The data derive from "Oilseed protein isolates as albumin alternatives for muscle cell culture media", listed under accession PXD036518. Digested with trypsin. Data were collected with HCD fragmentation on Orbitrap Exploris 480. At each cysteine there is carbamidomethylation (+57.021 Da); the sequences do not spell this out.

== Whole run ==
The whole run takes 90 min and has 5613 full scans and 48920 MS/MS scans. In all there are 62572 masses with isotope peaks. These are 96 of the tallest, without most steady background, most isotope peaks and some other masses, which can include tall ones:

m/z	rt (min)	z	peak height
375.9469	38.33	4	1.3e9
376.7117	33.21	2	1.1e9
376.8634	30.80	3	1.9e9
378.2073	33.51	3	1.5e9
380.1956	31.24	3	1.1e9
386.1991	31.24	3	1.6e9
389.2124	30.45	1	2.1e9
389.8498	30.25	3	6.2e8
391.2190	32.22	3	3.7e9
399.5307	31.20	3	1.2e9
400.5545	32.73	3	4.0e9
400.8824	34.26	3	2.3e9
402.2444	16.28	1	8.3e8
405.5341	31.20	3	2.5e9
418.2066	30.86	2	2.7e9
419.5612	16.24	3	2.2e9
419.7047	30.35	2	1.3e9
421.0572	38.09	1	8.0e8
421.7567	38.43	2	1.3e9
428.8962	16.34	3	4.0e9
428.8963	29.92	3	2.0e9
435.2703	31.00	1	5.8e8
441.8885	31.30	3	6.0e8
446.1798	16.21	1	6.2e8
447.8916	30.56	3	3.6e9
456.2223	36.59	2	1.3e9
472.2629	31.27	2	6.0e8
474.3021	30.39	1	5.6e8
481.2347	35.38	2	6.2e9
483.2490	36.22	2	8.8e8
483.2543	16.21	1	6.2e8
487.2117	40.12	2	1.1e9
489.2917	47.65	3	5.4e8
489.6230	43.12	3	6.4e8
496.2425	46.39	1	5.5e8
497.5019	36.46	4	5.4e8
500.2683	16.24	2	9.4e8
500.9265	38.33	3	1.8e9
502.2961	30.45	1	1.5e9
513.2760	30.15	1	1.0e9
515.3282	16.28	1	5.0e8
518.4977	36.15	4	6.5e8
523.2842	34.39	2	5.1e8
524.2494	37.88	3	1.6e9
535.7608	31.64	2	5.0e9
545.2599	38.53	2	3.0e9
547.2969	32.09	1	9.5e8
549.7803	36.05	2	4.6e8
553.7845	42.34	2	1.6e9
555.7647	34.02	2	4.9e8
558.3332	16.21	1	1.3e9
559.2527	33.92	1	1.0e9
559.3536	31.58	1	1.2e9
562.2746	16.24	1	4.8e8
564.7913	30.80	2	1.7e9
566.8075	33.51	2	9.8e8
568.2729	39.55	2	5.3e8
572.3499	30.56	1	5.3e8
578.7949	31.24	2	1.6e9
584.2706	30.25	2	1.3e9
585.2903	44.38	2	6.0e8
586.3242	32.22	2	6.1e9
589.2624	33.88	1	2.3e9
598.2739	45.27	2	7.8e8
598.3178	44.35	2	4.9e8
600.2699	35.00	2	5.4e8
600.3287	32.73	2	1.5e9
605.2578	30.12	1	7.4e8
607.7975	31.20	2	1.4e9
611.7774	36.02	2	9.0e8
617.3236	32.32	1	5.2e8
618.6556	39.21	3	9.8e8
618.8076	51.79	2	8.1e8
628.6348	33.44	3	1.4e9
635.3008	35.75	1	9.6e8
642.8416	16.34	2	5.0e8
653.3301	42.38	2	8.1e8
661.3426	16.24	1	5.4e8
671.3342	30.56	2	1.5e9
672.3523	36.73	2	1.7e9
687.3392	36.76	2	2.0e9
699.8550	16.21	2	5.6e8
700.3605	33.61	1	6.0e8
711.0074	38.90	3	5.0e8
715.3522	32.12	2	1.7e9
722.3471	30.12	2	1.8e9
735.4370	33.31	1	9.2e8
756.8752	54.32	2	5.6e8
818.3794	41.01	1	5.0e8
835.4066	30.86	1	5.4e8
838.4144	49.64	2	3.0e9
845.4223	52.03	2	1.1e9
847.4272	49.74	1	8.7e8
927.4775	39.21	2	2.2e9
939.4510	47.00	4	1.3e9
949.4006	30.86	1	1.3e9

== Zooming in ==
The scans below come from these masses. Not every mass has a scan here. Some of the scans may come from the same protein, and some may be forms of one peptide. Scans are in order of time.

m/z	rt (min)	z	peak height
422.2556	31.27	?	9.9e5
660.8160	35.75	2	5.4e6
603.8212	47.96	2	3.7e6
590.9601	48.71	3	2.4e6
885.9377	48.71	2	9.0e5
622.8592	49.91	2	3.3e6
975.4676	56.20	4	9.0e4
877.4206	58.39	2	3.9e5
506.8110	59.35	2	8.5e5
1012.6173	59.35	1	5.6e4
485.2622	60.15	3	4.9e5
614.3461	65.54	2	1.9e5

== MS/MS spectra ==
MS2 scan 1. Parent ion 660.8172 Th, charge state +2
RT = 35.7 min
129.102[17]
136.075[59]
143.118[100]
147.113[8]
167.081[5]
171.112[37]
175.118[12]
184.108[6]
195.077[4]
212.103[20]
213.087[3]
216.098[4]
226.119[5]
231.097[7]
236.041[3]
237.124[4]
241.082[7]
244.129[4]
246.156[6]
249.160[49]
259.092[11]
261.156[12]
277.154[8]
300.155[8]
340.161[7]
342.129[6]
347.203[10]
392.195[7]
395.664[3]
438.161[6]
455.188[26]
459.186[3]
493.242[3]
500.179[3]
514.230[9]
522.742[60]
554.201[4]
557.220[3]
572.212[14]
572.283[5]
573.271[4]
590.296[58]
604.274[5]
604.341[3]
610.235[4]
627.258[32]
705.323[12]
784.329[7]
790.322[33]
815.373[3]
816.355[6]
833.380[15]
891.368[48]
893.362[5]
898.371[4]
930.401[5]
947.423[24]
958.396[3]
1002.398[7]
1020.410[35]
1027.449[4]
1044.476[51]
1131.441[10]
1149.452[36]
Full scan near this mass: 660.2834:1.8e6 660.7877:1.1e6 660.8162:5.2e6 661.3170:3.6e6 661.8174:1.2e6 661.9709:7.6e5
Peak labels: y1-H2O 129.10, imm. Y 136.08, y1 147.11, int. PN-CO 184.11, int. PN 212.10, int. DP 213.09, y2-NH3 244.13, a2 249.16, y2 261.16, b2 277.15, int. PNQ 340.16, y3 392.20, int. PNQD 455.19, y4 493.24, y9-NH3++ 514.23, y9++ 522.74, y5-H2O 572.28, y5-NH3 573.27, y5 590.30, y10++ 604.27, y6 705.32, y7-H2O 815.37, y7-NH3 816.36, y7 833.38, y8-NH3 930.40, y8 947.42, y9-NH3 1027.45, y9 1044.48
Leading candidate: LYPNQDPTMNK (99%)

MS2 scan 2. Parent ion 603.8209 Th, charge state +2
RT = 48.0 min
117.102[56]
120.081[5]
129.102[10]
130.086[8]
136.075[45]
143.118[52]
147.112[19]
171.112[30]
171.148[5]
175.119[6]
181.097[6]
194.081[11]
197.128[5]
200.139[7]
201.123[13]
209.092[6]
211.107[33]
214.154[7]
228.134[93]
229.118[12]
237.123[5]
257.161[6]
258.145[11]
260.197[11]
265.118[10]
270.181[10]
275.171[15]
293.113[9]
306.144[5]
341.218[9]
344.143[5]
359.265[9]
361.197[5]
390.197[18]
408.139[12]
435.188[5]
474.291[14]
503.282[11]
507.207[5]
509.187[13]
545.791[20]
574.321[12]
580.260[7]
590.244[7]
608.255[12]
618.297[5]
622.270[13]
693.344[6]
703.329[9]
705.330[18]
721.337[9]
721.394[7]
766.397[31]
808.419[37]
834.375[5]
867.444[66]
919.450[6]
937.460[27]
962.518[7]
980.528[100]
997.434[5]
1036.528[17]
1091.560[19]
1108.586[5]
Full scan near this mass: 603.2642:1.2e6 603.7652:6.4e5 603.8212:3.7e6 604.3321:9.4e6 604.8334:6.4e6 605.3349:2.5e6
Peak labels: imm. F 120.08, y1-H2O 129.10, y1-NH3 130.09, a2 143.12, y1 147.11, b2 171.11, y2-H2O 257.16, y2-NH3 258.15, b3 270.18, y2 275.17, int. SFA 306.14, y6++ 361.20, y3 390.20, int. ESFA 435.19, y4 503.28, y5 574.32, y7 808.42, y8-H2O 919.45, y8 937.46, y9 1036.53
Leading candidate: GIVESFAIDQK (99%)
Likely also present: VQLTYEDVIK (2+), giving b2 228.13, y2 260.20, b3 341.22, y3 359.27, y4 474.29, y6 766.40, y7 867.44, y8 980.53, y9 1108.59

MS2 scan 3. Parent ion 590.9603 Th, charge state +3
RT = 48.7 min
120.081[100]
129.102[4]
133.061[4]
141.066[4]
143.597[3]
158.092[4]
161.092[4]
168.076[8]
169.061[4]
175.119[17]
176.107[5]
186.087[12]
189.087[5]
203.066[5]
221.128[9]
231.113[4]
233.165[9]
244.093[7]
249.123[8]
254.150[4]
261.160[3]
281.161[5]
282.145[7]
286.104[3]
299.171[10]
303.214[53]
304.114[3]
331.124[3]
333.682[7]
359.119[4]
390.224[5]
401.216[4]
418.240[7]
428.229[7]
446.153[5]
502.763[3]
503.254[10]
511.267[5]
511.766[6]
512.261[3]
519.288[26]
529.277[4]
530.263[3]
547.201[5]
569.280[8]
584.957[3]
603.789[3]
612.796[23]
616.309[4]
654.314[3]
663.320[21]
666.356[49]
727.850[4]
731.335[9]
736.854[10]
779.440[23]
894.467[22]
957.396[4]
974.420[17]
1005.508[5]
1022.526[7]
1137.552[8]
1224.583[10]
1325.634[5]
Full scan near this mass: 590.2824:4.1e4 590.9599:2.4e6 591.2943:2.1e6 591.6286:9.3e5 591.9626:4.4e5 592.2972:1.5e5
Peak labels: imm. F 120.08, y2-NH3++ 143.60, a2 158.09, int. TS-CO 161.09, b2-H2O 168.08, b2-NH3 169.06, y1 175.12, b2 186.09, int. TS 189.09, int. SD 203.07, int. FT-CO 221.13, int. FT-H2O 231.11, int. LF-CO 233.17, int. DQ 244.09, int. FT 249.12, int. LF 261.16, b3-H2O 281.16, b3-NH3 282.15, int. TSD-H2O 286.10, b3 299.17, y2 303.21, int. TSD 304.11, int. SDQ 331.12, y5++ 333.68, int. DQD 359.12, y6++ 390.22, y3-NH3 401.22, y3 418.24, b4-H2O 428.23, int. SDQD 446.15, y8-H2O++ 502.76, y8-NH3++ 503.25, y8++ 511.77, y4 519.29, b5-H2O 529.28, b5-NH3 530.26, y9++ 569.28, parent-H2O+++ 584.96, y10-H2O++ 603.79, y10++ 612.80, b6-H2O 616.31, y11-H2O++ 654.31, y11++ 663.32, y5 666.36, y12-H2O++ 727.85, b7-H2O 731.34, y12++ 736.85, y6 779.44, y7 894.47, b9-H2O 974.42, y8-NH3 1005.51, y8 1022.53, y9 1137.55, y10 1224.58, y11 1325.63
Leading candidate: QGLFTSDQDLFTDKR (99%)

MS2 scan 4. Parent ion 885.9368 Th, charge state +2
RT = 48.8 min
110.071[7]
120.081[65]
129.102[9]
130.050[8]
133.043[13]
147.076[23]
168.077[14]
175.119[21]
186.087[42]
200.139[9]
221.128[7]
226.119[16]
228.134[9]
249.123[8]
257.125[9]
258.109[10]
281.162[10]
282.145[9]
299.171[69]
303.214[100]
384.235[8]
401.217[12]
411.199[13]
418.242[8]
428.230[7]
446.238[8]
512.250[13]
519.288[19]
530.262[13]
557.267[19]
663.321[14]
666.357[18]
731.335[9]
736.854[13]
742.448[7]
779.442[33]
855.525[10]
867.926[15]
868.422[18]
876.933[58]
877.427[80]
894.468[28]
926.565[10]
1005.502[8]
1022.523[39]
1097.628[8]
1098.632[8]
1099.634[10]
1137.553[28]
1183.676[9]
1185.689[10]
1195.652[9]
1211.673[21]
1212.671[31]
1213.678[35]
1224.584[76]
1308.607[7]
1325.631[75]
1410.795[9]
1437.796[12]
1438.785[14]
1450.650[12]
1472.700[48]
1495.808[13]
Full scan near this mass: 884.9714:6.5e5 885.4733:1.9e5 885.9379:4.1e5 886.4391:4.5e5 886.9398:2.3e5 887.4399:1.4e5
The same neutral mass as scan 3, at another charge and at about the same time. Shared peaks include that scan's y6, y7, y8, y9, y10, y11, y11++ and y12++.
Peak labels: imm. F 120.08, b2-H2O 168.08, y1 175.12, b2 186.09, int. FT-CO 221.13, int. FT 249.12, b3-H2O 281.16, b3-NH3 282.15, b3 299.17, y2 303.21, y3-NH3 401.22, y3 418.24, b4-H2O 428.23, b4 446.24, y4 519.29, b5-NH3 530.26, y11++ 663.32, y5 666.36, b7-H2O 731.34, y12++ 736.85, y6 779.44, parent-H2O++ 876.93, parent-NH3++ 877.43, y7 894.47, y8-NH3 1005.50, y8 1022.52, y9 1137.55, y10 1224.58, y11-NH3 1308.61, y11 1325.63, b13-H2O 1450.65, y12 1472.70
Leading candidate: QGLFTSDQDLFTDKR (99%)

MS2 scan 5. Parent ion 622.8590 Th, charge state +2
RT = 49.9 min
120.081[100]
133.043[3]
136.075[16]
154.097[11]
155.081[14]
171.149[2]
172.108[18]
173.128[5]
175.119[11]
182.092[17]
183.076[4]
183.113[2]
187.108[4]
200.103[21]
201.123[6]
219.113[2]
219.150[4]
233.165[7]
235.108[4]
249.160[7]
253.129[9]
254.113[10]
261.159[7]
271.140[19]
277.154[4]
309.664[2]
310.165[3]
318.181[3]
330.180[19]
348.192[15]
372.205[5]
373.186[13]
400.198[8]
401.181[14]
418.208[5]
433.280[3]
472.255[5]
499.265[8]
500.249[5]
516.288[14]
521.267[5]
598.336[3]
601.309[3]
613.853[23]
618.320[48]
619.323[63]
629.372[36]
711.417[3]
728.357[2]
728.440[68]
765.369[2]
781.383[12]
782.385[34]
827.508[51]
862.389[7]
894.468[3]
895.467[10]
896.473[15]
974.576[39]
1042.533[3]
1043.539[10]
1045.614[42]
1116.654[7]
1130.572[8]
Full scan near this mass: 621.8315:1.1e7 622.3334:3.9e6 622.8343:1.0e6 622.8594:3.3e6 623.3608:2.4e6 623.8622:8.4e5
Peak labels: imm. F 120.08, a2 172.11, y1 175.12, b2-H2O 182.09, b2-NH3 183.08, b2 200.10, int. AF 219.11, b3-H2O 253.13, b3-NH3 254.11, b3 271.14, int. AFV 318.18, b4-H2O 400.20, b4-NH3 401.18, b4 418.21, b5-H2O 499.27, b5-NH3 500.25, y4 516.29, b6-H2O 598.34, parent-H2O++ 613.85, y5 629.37, b7-H2O 711.42, y6 728.44, y7 827.51, y8 974.58, y9 1045.61, y10 1116.65
Leading candidate: QAAFVVINNLR (99%)
Likely also present: LSFLYPSTTGR (2+), giving b2 201.12, b3 348.19, y5 521.27, y6 618.32, y7 781.38, y8 894.47

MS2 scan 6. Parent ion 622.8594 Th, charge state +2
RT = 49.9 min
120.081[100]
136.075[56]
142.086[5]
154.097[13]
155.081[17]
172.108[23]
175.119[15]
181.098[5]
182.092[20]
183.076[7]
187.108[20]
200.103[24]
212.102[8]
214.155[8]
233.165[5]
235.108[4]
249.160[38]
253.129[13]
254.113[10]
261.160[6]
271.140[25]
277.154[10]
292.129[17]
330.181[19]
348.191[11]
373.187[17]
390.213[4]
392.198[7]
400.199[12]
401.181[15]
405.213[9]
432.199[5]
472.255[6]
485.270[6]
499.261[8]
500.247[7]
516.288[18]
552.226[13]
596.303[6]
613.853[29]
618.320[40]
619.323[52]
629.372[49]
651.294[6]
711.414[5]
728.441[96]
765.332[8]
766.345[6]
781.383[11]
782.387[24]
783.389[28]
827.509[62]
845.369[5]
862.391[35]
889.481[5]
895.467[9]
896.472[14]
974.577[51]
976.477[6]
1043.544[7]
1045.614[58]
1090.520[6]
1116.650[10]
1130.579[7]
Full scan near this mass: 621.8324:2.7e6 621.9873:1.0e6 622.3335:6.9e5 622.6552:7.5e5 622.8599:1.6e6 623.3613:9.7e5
Same precursor as scan 5 and at about the same time. The peaks in common include that scan's y1, y4, y5, y6, y7, y8, y9 and y10.
Peak labels: imm. F 120.08, a2 172.11, y1 175.12, b2-H2O 182.09, b2-NH3 183.08, b2 200.10, b3-H2O 253.13, b3-NH3 254.11, b3 271.14, b4-H2O 400.20, b4-NH3 401.18, b5-H2O 499.26, b5-NH3 500.25, y4 516.29, parent-H2O++ 613.85, y5 629.37, b7-H2O 711.41, y6 728.44, y7 827.51, y8 974.58, y9 1045.61, y10 1116.65
Leading candidate: QAAFVVINNLR (99%)

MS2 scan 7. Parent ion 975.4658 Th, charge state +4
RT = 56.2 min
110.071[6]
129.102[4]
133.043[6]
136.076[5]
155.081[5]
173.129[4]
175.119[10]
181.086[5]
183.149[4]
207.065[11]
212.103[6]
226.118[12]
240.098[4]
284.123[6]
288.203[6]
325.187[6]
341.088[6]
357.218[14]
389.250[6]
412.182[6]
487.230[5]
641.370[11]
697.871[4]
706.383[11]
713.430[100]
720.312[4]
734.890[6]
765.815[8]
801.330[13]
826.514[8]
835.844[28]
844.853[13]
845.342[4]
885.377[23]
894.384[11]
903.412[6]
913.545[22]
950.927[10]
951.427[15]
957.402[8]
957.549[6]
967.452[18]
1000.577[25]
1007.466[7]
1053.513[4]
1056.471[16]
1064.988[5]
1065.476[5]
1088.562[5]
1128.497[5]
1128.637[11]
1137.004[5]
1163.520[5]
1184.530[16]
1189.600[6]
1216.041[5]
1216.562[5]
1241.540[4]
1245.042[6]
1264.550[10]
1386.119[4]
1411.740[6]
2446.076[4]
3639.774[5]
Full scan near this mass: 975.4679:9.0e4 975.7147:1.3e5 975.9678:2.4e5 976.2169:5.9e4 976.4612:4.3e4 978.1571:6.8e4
Peak labels: imm. H 110.07, imm. C(cam) 133.04, int. GP 155.08, y1 175.12, int. PN 212.10, int. PGE 284.12, y2 288.20, int. IPN 325.19, y6++ 357.22, y3 389.25, int. PGEQ 412.18, y13-NH3++ 697.87, y13++ 706.38, y6 713.43, y14++ 734.89, b12++ 765.82, b13++ 801.33, y7 826.51, b14-H2O++ 835.84, b14++ 844.85, b15-H2O++ 885.38, b15++ 894.38, y8 913.55, b16++ 950.93, b16++ M+1 951.43, b7 957.40, y9 1000.58, b17++ 1007.47, b8 1056.47, b18++ 1064.99, b20-NH3++ 1128.50, y10 1128.64, b20++ 1137.00, b21-H2O++ 1163.52, b9 1184.53, b22++ 1216.04, b10 1241.54, b26++ 1386.12, y13 1411.74
Leading candidate: IHFHDCFVQGCEASVLLDGSASGPGEQSSIPNLTLR (99%)

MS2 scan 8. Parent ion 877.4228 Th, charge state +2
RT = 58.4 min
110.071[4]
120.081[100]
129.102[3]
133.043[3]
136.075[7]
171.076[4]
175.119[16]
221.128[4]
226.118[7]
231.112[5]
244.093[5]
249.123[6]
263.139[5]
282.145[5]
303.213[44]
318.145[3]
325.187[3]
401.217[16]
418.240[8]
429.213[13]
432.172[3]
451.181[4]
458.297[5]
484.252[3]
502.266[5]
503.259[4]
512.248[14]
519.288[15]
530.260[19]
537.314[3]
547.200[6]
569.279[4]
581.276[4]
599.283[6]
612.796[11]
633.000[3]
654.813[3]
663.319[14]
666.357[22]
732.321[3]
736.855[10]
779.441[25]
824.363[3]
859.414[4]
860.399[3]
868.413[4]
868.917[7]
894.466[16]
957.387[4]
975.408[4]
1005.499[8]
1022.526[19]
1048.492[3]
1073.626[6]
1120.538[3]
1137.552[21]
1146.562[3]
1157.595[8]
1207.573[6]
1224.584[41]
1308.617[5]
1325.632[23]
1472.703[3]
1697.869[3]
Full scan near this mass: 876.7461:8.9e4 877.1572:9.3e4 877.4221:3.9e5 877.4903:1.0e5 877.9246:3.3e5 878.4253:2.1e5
Relative to scan 4, this peptide measures about 17.03 Da lighter. The peaks in common include that scan's y7, y8, y9, y10, y11, y11++, y12 and y12++. Shifted by that mass: scan 4's b3 to 282.15, b4 to 429.21.
Peak labels: imm. F 120.08, y1 175.12, int. FT-CO 221.13, int. FT-H2O 231.11, int. DQ 244.09, int. FT 249.12, b3 282.15, y2 303.21, y3-NH3 401.22, y3 418.24, b4 429.21, int. TSDQ 432.17, int. FTSD 451.18, y4-NH3 502.27, b5-H2O 512.25, y4 519.29, b5 530.26, y9++ 569.28, b6-H2O 599.28, y10++ 612.80, y11-NH3++ 654.81, y11++ 663.32, y5 666.36, b7 732.32, y12++ 736.86, y6 779.44, parent-H2O++ 868.41, parent-NH3++ 868.92, y7 894.47, b9-H2O 957.39, b9 975.41, y8-NH3 1005.50, y8 1022.53, y9 1137.55, y10 1224.58, y11-NH3 1308.62, y11 1325.63, y12 1472.70
Leading candidate: [-17.0265]-QGLFTSDQDLFTDKR (99%)

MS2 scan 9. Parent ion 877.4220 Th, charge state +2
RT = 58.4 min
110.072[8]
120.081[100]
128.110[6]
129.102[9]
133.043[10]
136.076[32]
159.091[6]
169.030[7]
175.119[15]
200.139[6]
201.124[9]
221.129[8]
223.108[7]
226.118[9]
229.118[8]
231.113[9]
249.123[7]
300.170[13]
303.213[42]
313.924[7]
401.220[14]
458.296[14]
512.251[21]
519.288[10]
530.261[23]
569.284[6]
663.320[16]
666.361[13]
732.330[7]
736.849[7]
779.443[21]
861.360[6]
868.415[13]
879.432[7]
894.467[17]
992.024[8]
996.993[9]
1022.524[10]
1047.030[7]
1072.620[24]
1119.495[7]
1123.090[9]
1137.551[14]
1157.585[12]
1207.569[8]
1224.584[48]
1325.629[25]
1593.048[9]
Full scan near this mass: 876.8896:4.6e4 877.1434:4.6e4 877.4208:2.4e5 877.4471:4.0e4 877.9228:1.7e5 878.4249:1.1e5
The same precursor as scan 8 and at about the same time. Recurring here: scan 8's y7, y8, y9, y9++, y10, y11, y11++ and y12++.
Peak labels: imm. F 120.08, y1 175.12, int. DL-CO 201.12, int. FT-CO 221.13, int. DL 229.12, int. FT-H2O 231.11, int. FT 249.12, y2 303.21, b5-H2O 512.25, y4 519.29, b5 530.26, y9++ 569.28, y11++ 663.32, y5 666.36, y12++ 736.85, y6 779.44, parent-H2O++ 868.42, y7 894.47, y8 1022.52, y9 1137.55, y10-NH3 1207.57, y10 1224.58, y11 1325.63
Leading candidate: [-17.0265]-QGLFTSDQDLFTDKR (99%)

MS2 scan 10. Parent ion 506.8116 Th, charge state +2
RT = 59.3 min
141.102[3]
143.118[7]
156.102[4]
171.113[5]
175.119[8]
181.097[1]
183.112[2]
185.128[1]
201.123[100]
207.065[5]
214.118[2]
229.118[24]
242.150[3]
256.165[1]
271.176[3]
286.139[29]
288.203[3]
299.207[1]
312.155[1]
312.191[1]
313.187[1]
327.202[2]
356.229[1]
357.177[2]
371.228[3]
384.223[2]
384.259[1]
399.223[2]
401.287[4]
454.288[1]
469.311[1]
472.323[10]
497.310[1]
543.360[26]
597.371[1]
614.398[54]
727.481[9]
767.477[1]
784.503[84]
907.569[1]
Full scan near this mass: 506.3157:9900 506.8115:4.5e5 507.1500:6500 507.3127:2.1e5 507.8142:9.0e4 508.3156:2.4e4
Peak labels: int. IG-CO 143.12, int. IG 171.11, y1 175.12, int. LA 185.13, a2 201.12, int. AAA 214.12, b2 229.12, int. GLA 242.15, int. LAA 256.17, y2-NH3 271.18, b3 286.14, y2 288.20, int. GLAA 313.19, int. LAAA 327.20, a4 371.23, y3-NH3 384.26, b4 399.22, y3 401.29, y4 472.32, y5 543.36, y6-NH3 597.37, y6 614.40, y7 727.48, y8-NH3 767.48, y8 784.50
Leading candidate: DIGLAAAILR (99%)

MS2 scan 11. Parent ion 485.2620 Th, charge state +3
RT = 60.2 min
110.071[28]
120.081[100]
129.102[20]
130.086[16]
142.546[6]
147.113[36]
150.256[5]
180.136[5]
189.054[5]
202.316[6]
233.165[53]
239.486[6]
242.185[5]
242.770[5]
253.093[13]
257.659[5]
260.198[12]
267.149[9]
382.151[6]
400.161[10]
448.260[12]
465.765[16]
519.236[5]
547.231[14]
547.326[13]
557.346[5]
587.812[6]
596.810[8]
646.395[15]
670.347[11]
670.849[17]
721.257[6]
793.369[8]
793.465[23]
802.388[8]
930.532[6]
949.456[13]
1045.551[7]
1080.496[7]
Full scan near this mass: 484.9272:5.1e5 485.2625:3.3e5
Peak labels: imm. H 110.07, imm. F 120.08, y1-H2O 129.10, y1-NH3 130.09, y1 147.11, a2 233.17, y2-H2O 242.19, int. DH 253.09, y2 260.20, int. FDH 400.16, y4 448.26, y8++ 465.77, int. FFDH 547.23, y5 547.33, y10-H2O++ 587.81, y10++ 596.81, y6 646.40, y11++ 670.35, y11++ M+1 670.85, y7 793.47, y8 930.53, y9 1045.55
Leading candidate: LFFDHFVVGMIK isolated at M+1 (99%)

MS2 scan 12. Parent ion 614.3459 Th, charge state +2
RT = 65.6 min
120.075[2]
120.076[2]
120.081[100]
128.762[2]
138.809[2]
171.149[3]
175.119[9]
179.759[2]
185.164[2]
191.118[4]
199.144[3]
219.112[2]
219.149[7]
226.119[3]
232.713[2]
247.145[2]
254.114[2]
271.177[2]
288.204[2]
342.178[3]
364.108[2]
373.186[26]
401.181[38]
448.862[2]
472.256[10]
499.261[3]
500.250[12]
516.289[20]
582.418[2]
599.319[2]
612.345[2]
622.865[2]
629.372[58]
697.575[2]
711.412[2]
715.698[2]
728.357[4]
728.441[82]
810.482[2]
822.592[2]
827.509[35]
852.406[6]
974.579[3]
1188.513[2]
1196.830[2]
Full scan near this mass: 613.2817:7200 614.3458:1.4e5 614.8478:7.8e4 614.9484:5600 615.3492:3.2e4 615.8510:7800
Compared with scan 5, this peptide measures about 17.03 Da lighter. Recurring here: scan 5's y1, y4, y5, y6, y7 and y8. Shifted by that mass: that scan's b3 to 254.11, b4 to 401.18.
Peak labels: imm. F 120.08, int. VV-CO 171.15, y1 175.12, int. AF-CO 191.12, int. VV 199.14, int. AF 219.11, int. FV-CO 219.15, a3 226.12, int. FV 247.15, b3 254.11, y2-NH3 271.18, y2 288.20, int. INN 342.18, a4 373.19, b4 401.18, a5 472.26, y4-NH3 499.26, b5 500.25, y4 516.29, b6 599.32, y5-NH3 612.35, y5 629.37, y6-NH3 711.41, y6 728.44, y7-NH3 810.48, y7 827.51, y8 974.58
Leading candidate: [-17.0265]-QAAFVVINNLR (99%)

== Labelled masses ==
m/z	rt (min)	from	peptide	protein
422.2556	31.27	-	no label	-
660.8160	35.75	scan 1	LYPNQDPTMNK	Peroxidase (A0A816Z7S3)
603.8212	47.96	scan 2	GIVESFAIDQK	Peroxidase (A0A816Z7S3)
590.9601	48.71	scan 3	QGLFTSDQDLFTDKR	Peroxidase (A0A816Z7S3)
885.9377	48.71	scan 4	QGLFTSDQDLFTDKR	Peroxidase (A0A816Z7S3)
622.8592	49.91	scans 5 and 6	QAAFVVINNLR	Peroxidase (A0A816Z7S3)
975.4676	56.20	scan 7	IHFHDCFVQGCEASVLLDGSASGPGEQSSIPNLTLR	Peroxidase (A0A816Z7S3)
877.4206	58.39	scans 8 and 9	[-17.0265]-QGLFTSDQDLFTDKR	Peroxidase (A0A816Z7S3)
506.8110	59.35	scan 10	DIGLAAAILR	Peroxidase (A0A816Z7S3)
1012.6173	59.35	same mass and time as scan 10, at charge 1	DIGLAAAILR	Peroxidase (A0A816Z7S3)
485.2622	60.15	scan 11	LFFDHFVVGMIK isolated at M+1	Peroxidase (A0A816Z7S3)
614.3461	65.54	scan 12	[-17.0265]-QAAFVVINNLR	Peroxidase (A0A816Z7S3)

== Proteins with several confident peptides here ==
- Scans 1, 2, 3, 4, 5, 6, 7, 8, 9, 10, 11 and 12: 7 peptides of Peroxidase (DARMORV10_A07P37830.1, A0A816Z7S3). These scans cover residues 74-130, 230-240, 281-295 and 298-320 of its 362 residues.